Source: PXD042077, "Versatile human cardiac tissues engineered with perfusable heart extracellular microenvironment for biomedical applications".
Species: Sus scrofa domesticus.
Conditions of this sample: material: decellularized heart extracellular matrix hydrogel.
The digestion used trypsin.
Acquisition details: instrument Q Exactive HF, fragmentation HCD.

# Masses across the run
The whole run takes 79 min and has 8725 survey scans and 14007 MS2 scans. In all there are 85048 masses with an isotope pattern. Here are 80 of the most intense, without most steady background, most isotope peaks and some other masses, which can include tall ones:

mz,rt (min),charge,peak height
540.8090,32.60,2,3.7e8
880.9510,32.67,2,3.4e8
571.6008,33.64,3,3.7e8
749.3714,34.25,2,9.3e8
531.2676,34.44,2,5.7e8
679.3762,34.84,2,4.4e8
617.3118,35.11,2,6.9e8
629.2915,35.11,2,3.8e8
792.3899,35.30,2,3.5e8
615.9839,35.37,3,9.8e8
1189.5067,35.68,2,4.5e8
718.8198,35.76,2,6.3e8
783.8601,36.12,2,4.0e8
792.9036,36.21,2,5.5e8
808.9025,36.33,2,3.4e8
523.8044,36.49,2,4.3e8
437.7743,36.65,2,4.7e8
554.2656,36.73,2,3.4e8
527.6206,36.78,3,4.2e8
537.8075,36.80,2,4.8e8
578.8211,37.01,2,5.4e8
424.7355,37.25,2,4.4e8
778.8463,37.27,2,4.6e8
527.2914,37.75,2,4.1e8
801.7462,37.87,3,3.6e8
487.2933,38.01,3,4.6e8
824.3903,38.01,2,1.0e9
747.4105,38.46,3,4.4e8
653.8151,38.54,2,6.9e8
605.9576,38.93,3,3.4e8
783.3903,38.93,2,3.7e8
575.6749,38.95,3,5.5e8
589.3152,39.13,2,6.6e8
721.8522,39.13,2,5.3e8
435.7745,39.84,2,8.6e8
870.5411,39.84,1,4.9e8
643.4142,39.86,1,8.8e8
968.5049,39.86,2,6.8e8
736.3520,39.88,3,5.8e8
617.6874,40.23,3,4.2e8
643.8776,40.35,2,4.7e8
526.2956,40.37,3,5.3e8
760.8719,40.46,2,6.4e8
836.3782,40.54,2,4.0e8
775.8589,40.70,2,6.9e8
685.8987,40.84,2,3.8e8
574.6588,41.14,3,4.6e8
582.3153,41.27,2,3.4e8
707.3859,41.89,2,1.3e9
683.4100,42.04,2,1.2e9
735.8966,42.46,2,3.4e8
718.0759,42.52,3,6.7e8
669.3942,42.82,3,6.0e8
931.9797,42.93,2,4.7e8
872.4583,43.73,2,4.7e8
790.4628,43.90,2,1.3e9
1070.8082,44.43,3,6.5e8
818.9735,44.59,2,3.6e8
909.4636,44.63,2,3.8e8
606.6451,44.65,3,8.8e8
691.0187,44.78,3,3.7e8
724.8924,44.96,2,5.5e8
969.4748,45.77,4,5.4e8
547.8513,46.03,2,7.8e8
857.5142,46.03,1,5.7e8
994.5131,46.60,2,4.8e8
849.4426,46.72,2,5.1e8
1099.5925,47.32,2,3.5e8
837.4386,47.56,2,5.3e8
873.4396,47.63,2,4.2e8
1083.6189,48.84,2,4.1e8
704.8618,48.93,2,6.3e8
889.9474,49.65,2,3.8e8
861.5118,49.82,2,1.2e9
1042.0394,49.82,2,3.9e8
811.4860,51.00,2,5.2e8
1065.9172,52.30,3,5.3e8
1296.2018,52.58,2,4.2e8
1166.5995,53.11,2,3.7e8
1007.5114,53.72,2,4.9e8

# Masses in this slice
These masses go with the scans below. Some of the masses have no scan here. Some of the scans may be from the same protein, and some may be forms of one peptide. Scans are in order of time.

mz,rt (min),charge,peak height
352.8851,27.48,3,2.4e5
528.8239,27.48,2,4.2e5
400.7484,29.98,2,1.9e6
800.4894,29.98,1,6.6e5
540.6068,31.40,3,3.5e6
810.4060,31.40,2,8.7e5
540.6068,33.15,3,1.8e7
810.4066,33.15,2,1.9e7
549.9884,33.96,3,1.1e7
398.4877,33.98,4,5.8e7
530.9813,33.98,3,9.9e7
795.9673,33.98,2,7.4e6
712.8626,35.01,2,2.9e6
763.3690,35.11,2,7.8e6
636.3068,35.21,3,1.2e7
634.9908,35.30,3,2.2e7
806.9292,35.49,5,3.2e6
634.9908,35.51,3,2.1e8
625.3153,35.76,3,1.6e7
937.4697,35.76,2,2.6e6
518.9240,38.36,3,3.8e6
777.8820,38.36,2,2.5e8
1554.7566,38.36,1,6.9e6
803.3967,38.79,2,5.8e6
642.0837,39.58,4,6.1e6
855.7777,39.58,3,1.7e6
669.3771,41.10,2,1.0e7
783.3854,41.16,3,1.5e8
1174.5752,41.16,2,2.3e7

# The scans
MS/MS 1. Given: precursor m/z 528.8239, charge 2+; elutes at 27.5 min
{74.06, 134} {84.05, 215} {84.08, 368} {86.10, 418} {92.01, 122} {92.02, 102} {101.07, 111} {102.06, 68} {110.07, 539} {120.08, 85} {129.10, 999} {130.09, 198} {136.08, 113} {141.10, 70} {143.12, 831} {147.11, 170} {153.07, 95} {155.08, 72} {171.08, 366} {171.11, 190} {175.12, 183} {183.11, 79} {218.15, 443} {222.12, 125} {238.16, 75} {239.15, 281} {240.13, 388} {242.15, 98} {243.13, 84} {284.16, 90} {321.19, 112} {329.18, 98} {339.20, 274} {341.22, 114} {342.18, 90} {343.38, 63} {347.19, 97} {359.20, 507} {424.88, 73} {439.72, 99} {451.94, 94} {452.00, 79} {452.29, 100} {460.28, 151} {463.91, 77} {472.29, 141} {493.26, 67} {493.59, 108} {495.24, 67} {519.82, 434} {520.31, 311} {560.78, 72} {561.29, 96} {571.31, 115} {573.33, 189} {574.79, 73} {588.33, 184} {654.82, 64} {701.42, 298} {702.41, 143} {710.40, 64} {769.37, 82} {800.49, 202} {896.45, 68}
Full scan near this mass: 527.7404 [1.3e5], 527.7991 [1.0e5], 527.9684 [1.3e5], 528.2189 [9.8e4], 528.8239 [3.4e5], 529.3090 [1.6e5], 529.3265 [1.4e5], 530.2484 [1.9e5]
Interpreted peaks:
147.11: y1 +K
218.15: y2 +A
347.19: y3 +E
460.28: y4 +L
588.33: y5 +Q
701.42: y6 +I
800.49: y7 +V
129.10: y1-H2O
130.09: y1-NH3
329.18: y3-H2O
571.31: y5-NH3
239.15: b2-H2O
240.13: b2-NH3
339.20: b3-NH3
452.29: b4-NH3
101.07: a1
519.82: precursor-H2O++
520.31: precursor-NH3++
341.22: int VIQ
84.05: E-H2O immonium
84.08: K-NH3 immonium
86.10: L/I immonium
102.06: E immonium
Putative IDs:
* QKVIQLEAK: firm

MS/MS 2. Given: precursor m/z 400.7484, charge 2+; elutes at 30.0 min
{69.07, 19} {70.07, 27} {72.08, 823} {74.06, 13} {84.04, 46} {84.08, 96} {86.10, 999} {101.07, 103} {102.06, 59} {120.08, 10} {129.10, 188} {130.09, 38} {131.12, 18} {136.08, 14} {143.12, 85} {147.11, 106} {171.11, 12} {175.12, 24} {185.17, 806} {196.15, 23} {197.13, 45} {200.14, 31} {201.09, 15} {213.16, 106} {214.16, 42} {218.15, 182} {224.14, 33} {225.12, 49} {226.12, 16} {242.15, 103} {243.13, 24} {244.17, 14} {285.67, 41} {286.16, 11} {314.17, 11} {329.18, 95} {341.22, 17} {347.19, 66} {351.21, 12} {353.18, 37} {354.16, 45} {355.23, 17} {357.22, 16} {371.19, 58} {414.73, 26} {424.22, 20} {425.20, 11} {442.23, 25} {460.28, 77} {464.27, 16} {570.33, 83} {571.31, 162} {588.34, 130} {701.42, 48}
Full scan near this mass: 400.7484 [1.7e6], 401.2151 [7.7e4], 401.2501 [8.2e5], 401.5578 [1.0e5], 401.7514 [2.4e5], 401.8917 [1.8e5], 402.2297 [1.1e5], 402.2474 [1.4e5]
Compared with scan 1, the neutral mass is about 256.15 Da lighter. Recurring here: that scan's y1, y2, y3, y4, y5 and y6.
Interpreted peaks:
147.11: y1 +K
218.15: y2 +A
347.19: y3 +E
460.28: y4 +L
588.34: y5 +Q
701.42: y6 +I
351.21: y6++
213.16: b2 +VI
341.22: b3 +Q
129.10: y1-H2O
130.09: y1-NH3
200.14: y2-H2O
329.18: y3-H2O
570.33: y5-H2O
571.31: y5-NH3
285.67: y5-H2O++
185.17: a2
201.09: int EA
214.16: int IQ-CO
225.12: int LE-H2O
242.15: int IQ
243.13: int LE
314.17: int LEA
353.18: int QLE-H2O
355.23: int IQL
371.19: int QLE
442.23: int QLEA
72.08: V immonium
84.04: E-H2O immonium
84.08: K-NH3 immonium
86.10: L/I immonium
101.07: Q immonium
102.06: E immonium
Putative IDs:
* VIQLEAK: firm

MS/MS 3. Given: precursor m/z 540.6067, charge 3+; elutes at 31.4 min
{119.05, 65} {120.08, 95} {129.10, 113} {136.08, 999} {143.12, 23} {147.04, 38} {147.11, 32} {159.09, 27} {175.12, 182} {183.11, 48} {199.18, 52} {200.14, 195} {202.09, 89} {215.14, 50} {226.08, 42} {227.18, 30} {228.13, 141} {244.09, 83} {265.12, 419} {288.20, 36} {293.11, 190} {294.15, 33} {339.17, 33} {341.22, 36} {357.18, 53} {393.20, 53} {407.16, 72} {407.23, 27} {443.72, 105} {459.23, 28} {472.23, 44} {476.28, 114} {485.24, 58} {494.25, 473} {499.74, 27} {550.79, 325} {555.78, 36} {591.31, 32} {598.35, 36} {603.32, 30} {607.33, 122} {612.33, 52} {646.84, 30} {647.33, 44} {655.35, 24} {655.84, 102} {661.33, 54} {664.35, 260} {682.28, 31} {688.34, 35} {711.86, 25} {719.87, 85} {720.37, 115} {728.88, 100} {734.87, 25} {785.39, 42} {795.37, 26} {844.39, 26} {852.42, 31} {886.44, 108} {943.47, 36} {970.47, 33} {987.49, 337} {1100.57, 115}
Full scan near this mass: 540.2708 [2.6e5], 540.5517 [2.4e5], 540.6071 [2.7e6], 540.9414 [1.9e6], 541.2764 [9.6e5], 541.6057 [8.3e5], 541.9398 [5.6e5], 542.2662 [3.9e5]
Interpreted peaks:
175.12: y1 +R
288.20: y2 +I
476.28: y4 +ST
591.31: y5 +D
785.39: y6 +H[+57.0215]
393.20: y6++
886.44: y7 +T
443.72: y7++
987.49: y8 +T
494.25: y8++
1100.57: y9 +I
550.79: y9++
607.33: y10++ +L
664.35: y11++ +N
728.88: y12++ +E
293.11: b2 +YE
407.16: b3 +N
970.47: y8-NH3
485.24: y8-H2O++
655.35: y11-H2O++
655.84: y11-NH3++
719.87: y12-H2O++
265.12: a2
199.18: int LI-CO
200.14: int NL-CO
215.14: int IT
226.08: int EN-H2O
227.18: int LI
228.13: int NL
244.09: int EN
339.17: int ENL-H2O
341.22: int NLI
357.18: int ENL
136.08: Y immonium
720.37: y12-H2O++ isotope
Putative IDs:
* YENLITTH[+57.0215]DSTIR: good

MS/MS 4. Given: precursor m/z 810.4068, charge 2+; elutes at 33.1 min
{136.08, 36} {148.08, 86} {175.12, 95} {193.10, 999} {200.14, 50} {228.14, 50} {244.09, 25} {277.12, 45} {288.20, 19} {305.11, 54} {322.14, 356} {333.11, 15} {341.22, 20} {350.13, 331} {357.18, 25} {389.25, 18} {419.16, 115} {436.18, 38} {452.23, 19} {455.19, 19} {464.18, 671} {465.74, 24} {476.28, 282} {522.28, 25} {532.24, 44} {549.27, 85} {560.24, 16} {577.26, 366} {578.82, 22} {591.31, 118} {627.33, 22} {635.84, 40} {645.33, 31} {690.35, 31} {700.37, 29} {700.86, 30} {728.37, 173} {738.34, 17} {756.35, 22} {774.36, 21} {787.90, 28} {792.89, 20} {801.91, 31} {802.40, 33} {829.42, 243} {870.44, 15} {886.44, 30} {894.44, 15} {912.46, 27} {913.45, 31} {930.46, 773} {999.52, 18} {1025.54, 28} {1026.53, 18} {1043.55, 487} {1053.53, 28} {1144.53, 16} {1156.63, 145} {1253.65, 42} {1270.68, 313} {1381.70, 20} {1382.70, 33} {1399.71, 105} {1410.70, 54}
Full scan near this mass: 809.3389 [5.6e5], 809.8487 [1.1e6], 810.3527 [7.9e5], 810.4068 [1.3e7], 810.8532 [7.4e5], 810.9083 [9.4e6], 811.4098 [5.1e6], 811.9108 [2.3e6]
The same neutral mass as scan 3, in a different charge state, but 2 min later. A modification may sit on another residue here, which would move the fragments between the two sites. Recurring here: scan 3's y1, y2, y4 and y5.
Interpreted peaks:
175.12: y1 +R
288.20: y2 +I
389.25: y3 +T
476.28: y4 +S
591.31: y5 +D
728.37: y6 +H
829.42: y7 +T
930.46: y8 +T
465.74: y8++
1043.55: y9 +I
522.28: y9++
1156.63: y10 +L
578.82: y10++
1270.68: y11 +N
635.84: y11++
1399.71: y12 +E
700.37: y12++
350.13: b2 +[+57.0215]-YE
464.18: b3 +N
577.26: b4 +L
690.35: b5 +I
1144.53: b9
912.46: y8-H2O
1025.54: y9-H2O
1026.53: y9-NH3
1253.65: y11-NH3
627.33: y11-NH3++
1381.70: y12-H2O
1382.70: y12-NH3
560.24: b4-NH3
193.10: a1
322.14: a2
436.18: a3
549.27: a4
200.14: int NL-CO
228.14: int NL
244.09: int EN
341.22: int NLI
357.18: int ENL
455.19: int TTHD
136.08: Y immonium
700.86: y12++ isotope
Putative IDs:
* [+57.0215]-YENLITTHDSTIR: fair

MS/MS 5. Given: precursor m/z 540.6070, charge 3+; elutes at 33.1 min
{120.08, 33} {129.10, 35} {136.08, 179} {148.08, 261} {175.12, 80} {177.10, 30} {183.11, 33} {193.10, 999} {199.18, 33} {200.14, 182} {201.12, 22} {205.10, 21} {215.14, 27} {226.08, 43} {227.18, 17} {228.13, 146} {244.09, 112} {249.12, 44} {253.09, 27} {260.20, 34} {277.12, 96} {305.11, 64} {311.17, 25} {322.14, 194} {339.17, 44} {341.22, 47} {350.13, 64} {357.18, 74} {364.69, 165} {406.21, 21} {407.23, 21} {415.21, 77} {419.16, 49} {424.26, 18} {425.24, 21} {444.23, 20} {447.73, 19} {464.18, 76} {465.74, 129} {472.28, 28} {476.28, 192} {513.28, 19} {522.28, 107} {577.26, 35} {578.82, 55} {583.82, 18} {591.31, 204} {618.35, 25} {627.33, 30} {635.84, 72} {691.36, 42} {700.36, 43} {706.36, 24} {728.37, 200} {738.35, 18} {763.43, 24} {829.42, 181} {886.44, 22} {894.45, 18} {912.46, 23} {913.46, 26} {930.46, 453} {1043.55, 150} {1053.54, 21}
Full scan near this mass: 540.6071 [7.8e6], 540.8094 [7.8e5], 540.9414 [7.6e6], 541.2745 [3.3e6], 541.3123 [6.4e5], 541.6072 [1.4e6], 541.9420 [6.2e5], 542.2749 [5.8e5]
The same precursor as scan 3, but 2 min later. A modification may sit on another residue here, which would move the fragments between the two sites. The peaks in common include that scan's y1, y4 and y5.
Interpreted peaks:
175.12: y1 +R
476.28: y4 +STI
591.31: y5 +D
728.37: y6 +H
364.69: y6++
829.42: y7 +T
415.21: y7++
930.46: y8 +T
465.74: y8++
1043.55: y9 +I
522.28: y9++
578.82: y10++ +L
635.84: y11++ +N
700.36: y12++ +E
350.13: b2 +[+57.0215]-YE
464.18: b3 +N
577.26: b4 +L
406.21: y7-H2O++
912.46: y8-H2O
513.28: y9-H2O++
627.33: y11-NH3++
691.36: y12-H2O++
193.10: a1
322.14: a2
199.18: int LI-CO
200.14: int NL-CO
215.14: int IT
226.08: int EN-H2O
227.18: int LI
228.13: int NL
244.09: int EN
253.09: int HD
339.17: int ENL-H2O
341.22: int NLI
357.18: int ENL
136.08: Y immonium
913.46: y8-H2O isotope
Putative IDs:
* [+57.0215]-YENLITTHDSTIR: good

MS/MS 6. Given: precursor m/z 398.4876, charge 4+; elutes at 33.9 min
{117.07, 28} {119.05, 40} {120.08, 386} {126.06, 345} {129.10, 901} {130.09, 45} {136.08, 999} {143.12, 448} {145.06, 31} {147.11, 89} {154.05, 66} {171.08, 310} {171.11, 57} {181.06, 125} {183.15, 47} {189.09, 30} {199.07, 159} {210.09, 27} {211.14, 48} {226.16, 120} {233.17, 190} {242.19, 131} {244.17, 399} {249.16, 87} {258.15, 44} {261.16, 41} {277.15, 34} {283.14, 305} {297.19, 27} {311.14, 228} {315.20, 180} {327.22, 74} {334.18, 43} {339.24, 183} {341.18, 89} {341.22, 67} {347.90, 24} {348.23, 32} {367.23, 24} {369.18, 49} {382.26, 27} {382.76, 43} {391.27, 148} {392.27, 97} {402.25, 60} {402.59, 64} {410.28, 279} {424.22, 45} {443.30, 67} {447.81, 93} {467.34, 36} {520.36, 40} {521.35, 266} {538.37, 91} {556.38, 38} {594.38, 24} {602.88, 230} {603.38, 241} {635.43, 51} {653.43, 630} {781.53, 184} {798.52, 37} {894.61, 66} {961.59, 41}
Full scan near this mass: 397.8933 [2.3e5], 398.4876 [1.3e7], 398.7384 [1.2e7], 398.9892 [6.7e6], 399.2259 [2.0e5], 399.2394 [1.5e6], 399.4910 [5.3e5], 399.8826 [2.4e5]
Interpreted peaks:
147.11: y1 +K
244.17: y2 +P
315.20: y3 +A
443.30: y4 +K
556.38: y5 +L
653.43: y6 +P
327.22: y6++
781.53: y7 +K
391.27: y7++
894.61: y8 +I
447.81: y8++
521.35: y9++ +F
347.90: y9+++
602.88: y10++ +Y
402.25: y10+++
129.10: y1-H2O
130.09: y1-NH3
226.16: y2-H2O
297.19: y3-H2O
382.76: y7-NH3++
199.07: b2-H2O
369.18: b4-H2O
189.09: a2
117.07: int SG-CO
143.12: int GL-CO
145.06: int SG
171.11: int GL
183.15: int PL-CO
211.14: int PL
233.17: int FI-CO
242.19: int IK
249.16: int LY-CO
258.15: int SGL
261.16: int FI
277.15: int LY
283.14: int YF-CO
311.14: int YF
334.18: int GLY
339.24: int IKP
410.28: int PLKA
424.22: int LYF
467.34: int KPLK
120.08: F immonium
136.08: Y immonium
402.59: y10+++ isotope
603.38: y10++ isotope
Putative IDs:
* ESGLYFIKPLKAPK: firm

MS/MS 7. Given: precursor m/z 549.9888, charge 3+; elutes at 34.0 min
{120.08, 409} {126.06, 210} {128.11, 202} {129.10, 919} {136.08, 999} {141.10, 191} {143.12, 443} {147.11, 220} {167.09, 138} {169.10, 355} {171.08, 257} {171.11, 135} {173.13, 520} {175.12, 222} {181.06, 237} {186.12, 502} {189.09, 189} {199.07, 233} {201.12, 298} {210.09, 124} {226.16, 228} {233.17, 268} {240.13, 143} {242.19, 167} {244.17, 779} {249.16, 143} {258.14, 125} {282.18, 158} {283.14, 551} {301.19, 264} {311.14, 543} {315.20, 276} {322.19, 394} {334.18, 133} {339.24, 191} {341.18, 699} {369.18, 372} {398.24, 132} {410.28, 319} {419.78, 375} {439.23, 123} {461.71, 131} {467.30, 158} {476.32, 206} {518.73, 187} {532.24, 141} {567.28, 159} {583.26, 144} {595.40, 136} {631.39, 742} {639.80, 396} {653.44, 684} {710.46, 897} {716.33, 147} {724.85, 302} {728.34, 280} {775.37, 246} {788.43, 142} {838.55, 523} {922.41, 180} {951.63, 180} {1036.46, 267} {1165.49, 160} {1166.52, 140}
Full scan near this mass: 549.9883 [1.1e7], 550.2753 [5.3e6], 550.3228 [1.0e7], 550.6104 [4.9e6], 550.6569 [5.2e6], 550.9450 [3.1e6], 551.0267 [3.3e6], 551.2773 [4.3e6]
Interpreted peaks:
147.11: y1 +K
244.17: y2 +P
315.20: y3 +A
710.46: y6 +PLK[+57.0215]
838.55: y7 +K
419.78: y7++
951.63: y8 +I
476.32: y8++
631.39: y10++ +YF
129.10: y1-H2O
226.16: y2-H2O
199.07: b2-H2O
369.18: b4-H2O
532.24: b5-H2O
189.09: a2
240.13: int SGL-H2O
258.14: int SGL
334.18: int GLY
339.24: int IKP
467.30: int PLK[+57.0215]A
120.08: F immonium
136.08: Y immonium
Putative IDs:
* ESGLYFIKPLK[+57.0215]APK: tentative
* ESGLYFIK[+57.0215]PLKAPK: speculative
The doubt is over which residue is modified.

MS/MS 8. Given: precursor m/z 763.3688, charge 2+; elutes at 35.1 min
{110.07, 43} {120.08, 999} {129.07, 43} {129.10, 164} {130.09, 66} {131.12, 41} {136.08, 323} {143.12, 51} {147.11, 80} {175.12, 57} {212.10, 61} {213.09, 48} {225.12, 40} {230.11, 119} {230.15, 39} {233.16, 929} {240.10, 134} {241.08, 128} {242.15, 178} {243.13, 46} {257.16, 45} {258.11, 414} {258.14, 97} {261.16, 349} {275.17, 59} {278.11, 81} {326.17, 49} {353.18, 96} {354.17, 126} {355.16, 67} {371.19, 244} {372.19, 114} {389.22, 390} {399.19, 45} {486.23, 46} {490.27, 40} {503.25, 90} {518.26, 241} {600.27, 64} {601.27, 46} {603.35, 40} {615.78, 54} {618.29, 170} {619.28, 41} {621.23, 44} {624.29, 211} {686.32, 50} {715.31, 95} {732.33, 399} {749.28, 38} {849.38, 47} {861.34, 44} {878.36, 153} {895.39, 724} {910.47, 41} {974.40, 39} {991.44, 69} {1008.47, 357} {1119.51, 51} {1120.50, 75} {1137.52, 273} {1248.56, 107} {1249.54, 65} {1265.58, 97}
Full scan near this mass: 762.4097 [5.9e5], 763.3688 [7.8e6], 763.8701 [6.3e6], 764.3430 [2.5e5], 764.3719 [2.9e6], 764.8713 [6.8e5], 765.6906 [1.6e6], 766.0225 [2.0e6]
Interpreted peaks:
147.11: y1 +K
275.17: y2 +Q
503.25: y4 +NN
618.29: y5 +S[+27.9949]
732.33: y6 +N
895.39: y7 +Y
1008.47: y8 +I
1265.58: y10 +QE
261.16: b2 +FL
389.22: b3 +Q
518.26: b4 +E
1137.52: b9
129.10: y1-H2O
130.09: y1-NH3
257.16: y2-H2O
258.14: y2-NH3
486.23: y4-NH3
600.27: y5-H2O
715.31: y6-NH3
878.36: y7-NH3
991.44: y8-NH3
1248.56: y10-NH3
624.29: y10-H2O++
372.19: b3-NH3
1119.51: b9-H2O
1120.50: b9-NH3
233.16: a2
490.27: a4
225.12: int EI-H2O
230.11: int QE-CO
240.10: int QE-H2O
242.15: int LQ
243.13: int EI
258.11: int QE
278.11: int YN
353.18: int LQE-H2O
371.19: int LQE
120.08: F immonium
136.08: Y immonium
Putative IDs:
* FLQEIYNS[+27.9949]NNQK: good

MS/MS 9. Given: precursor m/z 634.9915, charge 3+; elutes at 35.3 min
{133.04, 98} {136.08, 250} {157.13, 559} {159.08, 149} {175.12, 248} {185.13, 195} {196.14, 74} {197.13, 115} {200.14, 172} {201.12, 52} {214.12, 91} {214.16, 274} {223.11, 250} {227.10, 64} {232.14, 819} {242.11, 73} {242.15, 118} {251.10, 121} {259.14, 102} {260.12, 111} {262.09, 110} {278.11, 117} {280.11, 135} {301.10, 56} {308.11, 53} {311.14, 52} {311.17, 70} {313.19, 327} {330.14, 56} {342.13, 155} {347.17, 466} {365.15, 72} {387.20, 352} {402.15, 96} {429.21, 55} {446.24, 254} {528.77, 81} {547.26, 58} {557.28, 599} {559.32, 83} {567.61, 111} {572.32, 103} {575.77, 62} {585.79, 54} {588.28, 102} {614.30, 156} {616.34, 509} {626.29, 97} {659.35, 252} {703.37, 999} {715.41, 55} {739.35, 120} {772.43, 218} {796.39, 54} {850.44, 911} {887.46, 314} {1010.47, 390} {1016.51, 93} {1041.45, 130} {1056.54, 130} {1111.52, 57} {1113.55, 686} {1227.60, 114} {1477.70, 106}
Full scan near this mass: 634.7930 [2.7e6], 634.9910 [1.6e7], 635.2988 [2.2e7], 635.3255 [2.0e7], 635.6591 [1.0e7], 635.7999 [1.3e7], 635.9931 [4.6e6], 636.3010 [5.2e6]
Interpreted peaks:
175.12: y1 +R
387.20: y3 +PD
572.32: y4 +K[+57.0215]
659.35: y5 +S
772.43: y6 +L
1113.55: y9 +PED
557.28: y9++
1227.60: y10 +N
614.30: y10++
1477.70: y12 +SY
739.35: y12++
185.13: b2 +AI
313.19: b3 +Q
887.46: b8
1016.51: b9 +E
157.13: a2
342.13: int PED
365.15: int SYN
136.08: Y immonium
Putative IDs:
* AIQISYNPEDLSK[+57.0215]PDR: fair

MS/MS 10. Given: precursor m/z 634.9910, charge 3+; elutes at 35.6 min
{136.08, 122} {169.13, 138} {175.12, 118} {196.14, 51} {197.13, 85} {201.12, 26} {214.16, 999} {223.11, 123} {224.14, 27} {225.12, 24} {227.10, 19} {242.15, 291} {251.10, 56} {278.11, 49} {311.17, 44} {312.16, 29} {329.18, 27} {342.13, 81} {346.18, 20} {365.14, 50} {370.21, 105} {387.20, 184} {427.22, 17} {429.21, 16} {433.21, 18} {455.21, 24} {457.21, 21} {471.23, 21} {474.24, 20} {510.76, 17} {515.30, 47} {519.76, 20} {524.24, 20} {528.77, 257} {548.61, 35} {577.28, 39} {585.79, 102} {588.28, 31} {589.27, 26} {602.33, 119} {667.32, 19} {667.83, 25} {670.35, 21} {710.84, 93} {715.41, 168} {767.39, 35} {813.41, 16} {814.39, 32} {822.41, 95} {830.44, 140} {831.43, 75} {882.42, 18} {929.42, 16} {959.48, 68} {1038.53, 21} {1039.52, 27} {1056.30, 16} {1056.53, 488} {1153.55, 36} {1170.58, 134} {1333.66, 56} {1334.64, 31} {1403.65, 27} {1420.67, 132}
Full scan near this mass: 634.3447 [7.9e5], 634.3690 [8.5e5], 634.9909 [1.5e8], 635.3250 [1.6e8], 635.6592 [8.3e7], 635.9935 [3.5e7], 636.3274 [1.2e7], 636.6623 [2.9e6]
Interpreted peaks:
175.12: y1 +R
387.20: y3 +PD
515.30: y4 +K
602.33: y5 +S
715.41: y6 +L
830.44: y7 +D
959.48: y8 +E
1056.53: y9 +P
528.77: y9++
1170.58: y10 +N
585.79: y10++
667.32: y11++ +Y
1420.67: y12 +S
710.84: y12++
767.39: y13++ +I
242.15: b2 +[+57.0215]-AI
370.21: b3 +Q
813.41: y7-NH3
471.23: y8-H2O++
1038.53: y9-H2O
519.76: y9-H2O++
1153.55: y10-NH3
577.28: y10-NH3++
1403.65: y12-NH3
822.41: y14-H2O++
224.14: b2-H2O
214.16: a2
201.12: int IS
223.11: int SY-CO
227.10: int PE
251.10: int SY
278.11: int YN
311.17: int QIS-H2O
329.18: int QIS
342.13: int PED
365.14: int SYN
455.21: int PEDL
670.35: int PEDLSK
136.08: Y immonium
667.83: y11++ isotope
1039.52: y9-H2O isotope
Putative IDs:
* [+57.0215]-AIQISYNPEDLSKPDR: fair

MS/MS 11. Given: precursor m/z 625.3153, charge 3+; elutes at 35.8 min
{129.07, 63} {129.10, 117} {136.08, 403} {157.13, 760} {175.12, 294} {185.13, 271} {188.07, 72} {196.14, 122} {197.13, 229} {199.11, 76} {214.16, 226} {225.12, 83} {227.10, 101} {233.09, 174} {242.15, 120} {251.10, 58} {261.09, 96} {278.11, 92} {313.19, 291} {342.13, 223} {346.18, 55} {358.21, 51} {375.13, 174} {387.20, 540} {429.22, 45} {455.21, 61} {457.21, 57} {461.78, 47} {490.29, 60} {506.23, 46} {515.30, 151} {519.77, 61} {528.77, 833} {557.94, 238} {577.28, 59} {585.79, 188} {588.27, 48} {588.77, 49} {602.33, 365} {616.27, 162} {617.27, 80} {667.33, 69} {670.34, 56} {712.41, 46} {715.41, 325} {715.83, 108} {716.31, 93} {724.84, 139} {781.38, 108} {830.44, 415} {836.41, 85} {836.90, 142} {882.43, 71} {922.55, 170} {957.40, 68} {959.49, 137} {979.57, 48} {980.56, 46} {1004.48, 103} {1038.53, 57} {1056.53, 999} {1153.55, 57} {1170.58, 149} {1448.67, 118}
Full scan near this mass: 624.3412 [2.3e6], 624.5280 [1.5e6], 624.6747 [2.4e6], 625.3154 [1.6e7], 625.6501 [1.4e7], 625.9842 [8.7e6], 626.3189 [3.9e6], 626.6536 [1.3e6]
Interpreted peaks:
175.12: y1 +R
387.20: y3 +PD
515.30: y4 +K
602.33: y5 +S
715.41: y6 +L
358.21: y6++
830.44: y7 +D
959.49: y8 +E
1056.53: y9 +P
528.77: y9++
1170.58: y10 +N
585.79: y10++
667.33: y11++ +Y
1448.67: y12 +S[+27.9949]
724.84: y12++
781.38: y13++ +I
185.13: b2 +AI
313.19: b3 +Q
1038.53: y9-H2O
519.77: y9-H2O++
1153.55: y10-NH3
577.28: y10-NH3++
715.83: y12-H2O++
836.41: y14-H2O++
836.90: y14-NH3++
157.13: a2
199.11: int PE-CO
214.16: int IQ-CO
227.10: int PE
242.15: int IQ
278.11: int YN
342.13: int PED
455.21: int PEDL
506.23: int IS[+27.9949]YN
670.34: int PEDLSK
136.08: Y immonium
Putative IDs:
* AIQIS[+27.9949]YNPEDLSKPDR: good

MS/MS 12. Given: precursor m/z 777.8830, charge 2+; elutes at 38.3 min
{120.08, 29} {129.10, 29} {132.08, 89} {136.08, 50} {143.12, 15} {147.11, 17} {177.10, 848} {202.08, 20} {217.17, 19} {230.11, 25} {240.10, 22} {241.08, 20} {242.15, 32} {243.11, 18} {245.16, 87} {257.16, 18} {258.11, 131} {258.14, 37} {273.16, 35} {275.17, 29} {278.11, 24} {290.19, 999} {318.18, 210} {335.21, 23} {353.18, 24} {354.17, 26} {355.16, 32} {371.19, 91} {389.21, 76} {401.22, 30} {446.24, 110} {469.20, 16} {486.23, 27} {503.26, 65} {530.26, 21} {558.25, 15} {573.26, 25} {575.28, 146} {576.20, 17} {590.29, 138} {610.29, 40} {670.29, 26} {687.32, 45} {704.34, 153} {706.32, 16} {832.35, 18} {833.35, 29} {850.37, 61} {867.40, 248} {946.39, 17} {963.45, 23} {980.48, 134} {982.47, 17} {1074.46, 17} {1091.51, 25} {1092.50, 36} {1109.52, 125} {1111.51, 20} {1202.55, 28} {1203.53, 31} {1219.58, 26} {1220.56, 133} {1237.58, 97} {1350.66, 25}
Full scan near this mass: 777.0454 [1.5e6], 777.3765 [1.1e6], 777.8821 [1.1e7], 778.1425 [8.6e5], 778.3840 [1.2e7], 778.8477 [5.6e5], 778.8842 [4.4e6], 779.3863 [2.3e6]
Against scan 8, the neutral mass is about 29.03 Da heavier. Shared peaks include scan 8's y1, y2 and y4.
Interpreted peaks:
147.11: y1 +K
275.17: y2 +Q
389.21: y3 +N
503.26: y4 +N
590.29: y5 +S
704.34: y6 +N
867.40: y7 +Y
980.48: y8 +I
1109.52: y9 +E
1237.58: y10 +Q
1350.66: y11 +L
318.18: b2 +[+57.0215]-FL
446.24: b3 +Q
575.28: b4 +E
129.10: y1-H2O
257.16: y2-H2O
258.14: y2-NH3
486.23: y4-NH3
573.26: y5-NH3
850.37: y7-NH3
963.45: y8-NH3
1091.51: y9-H2O
1092.50: y9-NH3
1219.58: y10-H2O
1220.56: y10-NH3
610.29: y10-H2O++
177.10: a1
290.19: a2
202.08: int NS
230.11: int QE-CO
240.10: int QE-H2O
242.15: int LQ
243.11: int NQ
258.11: int QE
278.11: int YN
353.18: int LQE-H2O
371.19: int LQE
120.08: F immonium
136.08: Y immonium
Putative IDs:
* [+57.0215]-FLQEIYNSNNQK: good

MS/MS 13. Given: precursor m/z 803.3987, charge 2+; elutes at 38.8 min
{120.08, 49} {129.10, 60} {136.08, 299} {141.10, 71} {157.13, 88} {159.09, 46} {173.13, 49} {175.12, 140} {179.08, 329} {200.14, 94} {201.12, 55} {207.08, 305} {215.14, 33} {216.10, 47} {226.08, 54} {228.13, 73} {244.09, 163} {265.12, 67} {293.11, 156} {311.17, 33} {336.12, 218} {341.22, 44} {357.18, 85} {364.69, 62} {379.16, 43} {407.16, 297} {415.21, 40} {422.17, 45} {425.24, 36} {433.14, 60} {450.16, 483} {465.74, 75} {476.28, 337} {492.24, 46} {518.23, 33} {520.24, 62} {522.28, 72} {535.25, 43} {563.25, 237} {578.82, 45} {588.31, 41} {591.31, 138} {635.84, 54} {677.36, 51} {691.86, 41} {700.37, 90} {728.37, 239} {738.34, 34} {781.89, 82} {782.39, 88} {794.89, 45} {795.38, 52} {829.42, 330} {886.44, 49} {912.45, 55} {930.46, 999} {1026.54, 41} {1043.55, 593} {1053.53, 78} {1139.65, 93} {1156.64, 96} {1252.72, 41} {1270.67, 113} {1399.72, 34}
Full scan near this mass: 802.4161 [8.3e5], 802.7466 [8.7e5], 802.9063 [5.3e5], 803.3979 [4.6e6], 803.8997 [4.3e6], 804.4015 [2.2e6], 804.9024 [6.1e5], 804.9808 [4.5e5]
Against scan 3, the neutral mass is about 14.02 Da lighter. Shared peaks include that scan's y1, y4 and y5.
Interpreted peaks:
175.12: y1 +R
476.28: y4 +STI
591.31: y5 +D
728.37: y6 +H
364.69: y6++
829.42: y7 +T
415.21: y7++
930.46: y8 +T
465.74: y8++
1043.55: y9 +I
522.28: y9++
1156.64: y10 +L
578.82: y10++
1270.67: y11 +N
635.84: y11++
1399.72: y12 +E
700.37: y12++
207.08: b1 +[+43.0058]-Y
336.12: b2 +E
450.16: b3 +N
563.25: b4 +L
912.45: y8-H2O
433.14: b3-NH3
179.08: a1
422.17: a3
535.25: a4
794.89: precursor-NH3++
200.14: int NL-CO
215.14: int IT
216.10: int EN-CO
226.08: int EN-H2O
228.13: int NL
244.09: int EN
341.22: int NLI
357.18: int ENL
136.08: Y immonium
795.38: precursor-NH3++ isotope
Putative IDs:
* [+43.0058]-YENLITTHDSTIR: good

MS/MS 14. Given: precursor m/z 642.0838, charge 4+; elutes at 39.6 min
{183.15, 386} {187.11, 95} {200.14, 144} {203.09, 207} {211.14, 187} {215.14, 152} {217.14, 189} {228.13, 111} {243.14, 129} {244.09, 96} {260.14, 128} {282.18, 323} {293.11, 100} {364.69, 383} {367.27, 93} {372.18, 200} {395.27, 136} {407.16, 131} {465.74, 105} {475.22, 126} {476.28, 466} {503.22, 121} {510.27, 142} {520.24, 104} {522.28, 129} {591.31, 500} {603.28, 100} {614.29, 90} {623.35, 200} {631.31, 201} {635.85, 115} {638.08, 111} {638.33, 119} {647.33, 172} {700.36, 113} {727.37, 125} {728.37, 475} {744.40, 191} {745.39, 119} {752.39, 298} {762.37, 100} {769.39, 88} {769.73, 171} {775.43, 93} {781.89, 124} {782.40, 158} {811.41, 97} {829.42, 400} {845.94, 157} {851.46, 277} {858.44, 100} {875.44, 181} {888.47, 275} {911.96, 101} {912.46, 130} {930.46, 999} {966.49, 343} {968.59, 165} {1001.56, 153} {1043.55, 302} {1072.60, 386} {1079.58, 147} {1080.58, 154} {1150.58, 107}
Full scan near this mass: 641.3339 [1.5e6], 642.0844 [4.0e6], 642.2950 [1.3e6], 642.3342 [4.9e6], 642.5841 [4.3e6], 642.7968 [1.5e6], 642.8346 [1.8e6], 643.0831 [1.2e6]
Compared with scan 5, the neutral mass is about 945.51 Da heavier. Shared peaks include scan 5's y6++, y7, y8, y8++, y9, y9++, y11++ and y12++.
Interpreted peaks:
476.28: y4
591.31: y5 +D
728.37: y6 +H
364.69: y6++
829.42: y7 +T
930.46: y8 +T
465.74: y8++
1043.55: y9 +I
522.28: y9++
635.85: y11++ +NL
700.36: y12++ +E
781.89: y13++ +Y
845.94: y14++ +K
769.39: y19+++
260.14: b2 +KM
631.31: b5 +LEE
744.40: b6 +I
875.44: b7 +M
811.41: y7-H2O
912.46: y8-H2O
727.37: b6-NH3
200.14: int NL-CO
215.14: int IT
228.13: int NL
243.14: int LE
244.09: int EN
293.11: int YE
372.18: int LEE
407.16: int YEN
503.22: int MLEE
520.24: int YENL
769.73: y19+++ isotope
782.40: y13++ isotope
Putative IDs:
* KMLEEIMKYENLITTHDSTIR: firm

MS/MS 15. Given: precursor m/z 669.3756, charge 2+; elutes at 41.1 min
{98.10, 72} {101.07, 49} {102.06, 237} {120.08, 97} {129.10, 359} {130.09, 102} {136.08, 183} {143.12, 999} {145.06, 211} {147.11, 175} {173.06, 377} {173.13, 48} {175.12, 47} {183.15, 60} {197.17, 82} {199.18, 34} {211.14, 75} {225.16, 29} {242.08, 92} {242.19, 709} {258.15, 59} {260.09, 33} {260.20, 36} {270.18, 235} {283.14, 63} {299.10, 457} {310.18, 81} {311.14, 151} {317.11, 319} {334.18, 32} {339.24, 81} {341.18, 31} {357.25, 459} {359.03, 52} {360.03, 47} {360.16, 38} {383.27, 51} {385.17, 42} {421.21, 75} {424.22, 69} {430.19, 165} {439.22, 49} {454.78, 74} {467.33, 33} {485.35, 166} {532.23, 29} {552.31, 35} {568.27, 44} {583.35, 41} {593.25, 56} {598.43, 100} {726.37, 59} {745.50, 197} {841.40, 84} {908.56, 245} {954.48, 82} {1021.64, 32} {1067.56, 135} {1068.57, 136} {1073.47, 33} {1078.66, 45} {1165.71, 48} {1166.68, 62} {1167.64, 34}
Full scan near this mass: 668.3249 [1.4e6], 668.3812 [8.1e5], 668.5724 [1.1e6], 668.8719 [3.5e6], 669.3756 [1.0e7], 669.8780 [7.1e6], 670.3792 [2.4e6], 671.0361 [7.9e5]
Interpreted peaks:
147.11: y1 +K
260.20: y2 +L
357.25: y3 +P
485.35: y4 +K
598.43: y5 +I
745.50: y6 +F
908.56: y7 +Y
454.78: y7++
1021.64: y8 +L
1078.66: y9 +G
583.35: y10++ +S
173.06: b1 +[+43.0058]-E
260.09: b2 +S
317.11: b3 +G
430.19: b4 +L
593.25: b5 +Y
129.10: y1-H2O
130.09: y1-NH3
242.19: y2-H2O
339.24: y3-H2O
467.33: y4-H2O
242.08: b2-H2O
299.10: b3-H2O
145.06: a1
183.15: int PL-CO
211.14: int PL
258.15: int SGL
283.14: int YF-CO
311.14: int YF
334.18: int GLY
421.21: int SGLY
424.22: int LYF
102.06: E immonium
120.08: F immonium
136.08: Y immonium
Putative IDs:
* [+43.0058]-ESGLYFIKPLK: good

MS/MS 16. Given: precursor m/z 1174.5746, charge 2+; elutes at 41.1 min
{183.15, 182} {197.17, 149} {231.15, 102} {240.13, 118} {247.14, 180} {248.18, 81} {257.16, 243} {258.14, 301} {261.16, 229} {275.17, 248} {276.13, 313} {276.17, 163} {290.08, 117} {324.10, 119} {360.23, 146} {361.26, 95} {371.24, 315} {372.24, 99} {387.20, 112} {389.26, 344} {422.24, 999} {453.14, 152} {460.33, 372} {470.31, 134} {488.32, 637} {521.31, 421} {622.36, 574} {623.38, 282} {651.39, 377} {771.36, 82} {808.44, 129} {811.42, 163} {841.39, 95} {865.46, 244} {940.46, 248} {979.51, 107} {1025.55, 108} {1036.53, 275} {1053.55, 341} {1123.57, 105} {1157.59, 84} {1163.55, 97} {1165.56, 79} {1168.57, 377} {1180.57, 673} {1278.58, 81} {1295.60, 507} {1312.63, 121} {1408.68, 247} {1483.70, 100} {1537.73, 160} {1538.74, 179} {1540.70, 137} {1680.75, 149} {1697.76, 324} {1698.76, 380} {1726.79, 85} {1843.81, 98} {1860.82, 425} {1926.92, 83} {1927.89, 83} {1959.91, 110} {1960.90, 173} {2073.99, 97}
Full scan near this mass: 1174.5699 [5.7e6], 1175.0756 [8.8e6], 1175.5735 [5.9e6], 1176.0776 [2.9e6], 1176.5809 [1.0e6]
Interpreted peaks:
275.17: y2 +QK
422.24: y3 +F
521.31: y4 +V
622.36: y5 +T
808.44: y6 +W
865.46: y7 +G
979.51: y8 +N
1036.53: y9 +G
1123.57: y10 +S
1180.57: y11 +G
1295.60: y12 +D
1408.68: y13 +I
1537.73: y14 +E
1697.76: y15 +C[+57.0215]
1860.82: y16 +Y
1959.91: y17 +V
276.17: b2 +KF
389.26: b3 +L
488.32: b4 +V
651.39: b5 +Y
811.42: b6 +C[+57.0215]
940.46: b7 +E
1053.55: b8 +I
1168.57: b9 +D
1312.63: b11 +GS
1483.70: b13 +GN
1540.70: b14 +G
1726.79: b15 +W
1926.92: b17 +TV
2073.99: b18 +F
257.16: y2-H2O
258.14: y2-NH3
1163.55: y11-NH3
1278.58: y12-NH3
1680.75: y15-NH3
1843.81: y16-NH3
371.24: b3-H2O
470.31: b4-H2O
248.18: a2
361.26: a3
460.33: a4
1025.55: a8
1165.56: precursor-H2O++
247.14: int VF
261.16: int FL
276.13: int FQ
290.08: int C[+57.0215]E
324.10: int YC[+57.0215]
360.23: int FLV
387.20: int WTV
453.14: int YC[+57.0215]E
1538.74: y14 isotope
1698.76: y15 isotope
1960.90: y17 isotope
Putative IDs:
* KFLVYC[+57.0215]EIDGSGNGWTVFQK: firm

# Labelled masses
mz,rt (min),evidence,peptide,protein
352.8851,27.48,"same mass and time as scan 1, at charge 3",QKVIQLEAK,FGG
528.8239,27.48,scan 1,QKVIQLEAK,FGG
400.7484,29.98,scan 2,VIQLEAK,FGG
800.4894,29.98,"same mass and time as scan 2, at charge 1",VIQLEAK,FGG
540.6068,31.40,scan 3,YENLITTH[+57.0215]DSTIR,FGG
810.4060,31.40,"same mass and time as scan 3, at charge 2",YENLITTH[+57.0215]DSTIR,FGG
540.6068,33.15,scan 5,[+57.0215]-YENLITTHDSTIR,FGG
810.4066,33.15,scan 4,[+57.0215]-YENLITTHDSTIR (uncertain),"FGG, if the peptide is right"
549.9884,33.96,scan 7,ESGLYFIKPLK[+57.0215]APK (only a guess),"FGG, if the peptide is right"
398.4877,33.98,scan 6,ESGLYFIKPLKAPK,FGG
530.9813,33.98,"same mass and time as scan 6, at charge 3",ESGLYFIKPLKAPK,FGG
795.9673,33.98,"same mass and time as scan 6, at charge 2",ESGLYFIKPLKAPK,FGG
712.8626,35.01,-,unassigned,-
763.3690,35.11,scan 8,FLQEIYNS[+27.9949]NNQK,FGG
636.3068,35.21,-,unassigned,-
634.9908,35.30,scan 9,AIQISYNPEDLSK[+57.0215]PDR (uncertain),"FGG, if the peptide is right"
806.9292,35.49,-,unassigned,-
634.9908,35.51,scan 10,[+57.0215]-AIQISYNPEDLSKPDR (uncertain),"FGG, if the peptide is right"
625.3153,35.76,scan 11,AIQIS[+27.9949]YNPEDLSKPDR,FGG
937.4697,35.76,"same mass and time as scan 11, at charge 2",AIQIS[+27.9949]YNPEDLSKPDR,FGG
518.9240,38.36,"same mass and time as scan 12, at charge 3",[+57.0215]-FLQEIYNSNNQK,FGG
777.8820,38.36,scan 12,[+57.0215]-FLQEIYNSNNQK,FGG
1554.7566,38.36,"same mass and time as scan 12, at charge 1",[+57.0215]-FLQEIYNSNNQK,FGG
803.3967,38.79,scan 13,[+43.0058]-YENLITTHDSTIR,FGG
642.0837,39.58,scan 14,KMLEEIMKYENLITTHDSTIR,FGG
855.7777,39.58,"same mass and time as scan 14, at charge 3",KMLEEIMKYENLITTHDSTIR,FGG
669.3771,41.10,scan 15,[+43.0058]-ESGLYFIKPLK,FGG
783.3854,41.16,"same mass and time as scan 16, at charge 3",KFLVYC[+57.0215]EIDGSGNGWTVFQK,FGG
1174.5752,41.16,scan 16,KFLVYC[+57.0215]EIDGSGNGWTVFQK,FGG

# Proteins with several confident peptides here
- Scans 1, 2, 3, 5, 6, 8, 11, 12, 13, 14, 15 and 16: 9 peptides of Fibrinogen gamma chain (FGG, A0A8D1JIK3). These scans cover residues 90-105, 115-147, 153-161 and 190-223 of its 454 residues. Scans 4, 7, 9 and 10 may belong here too.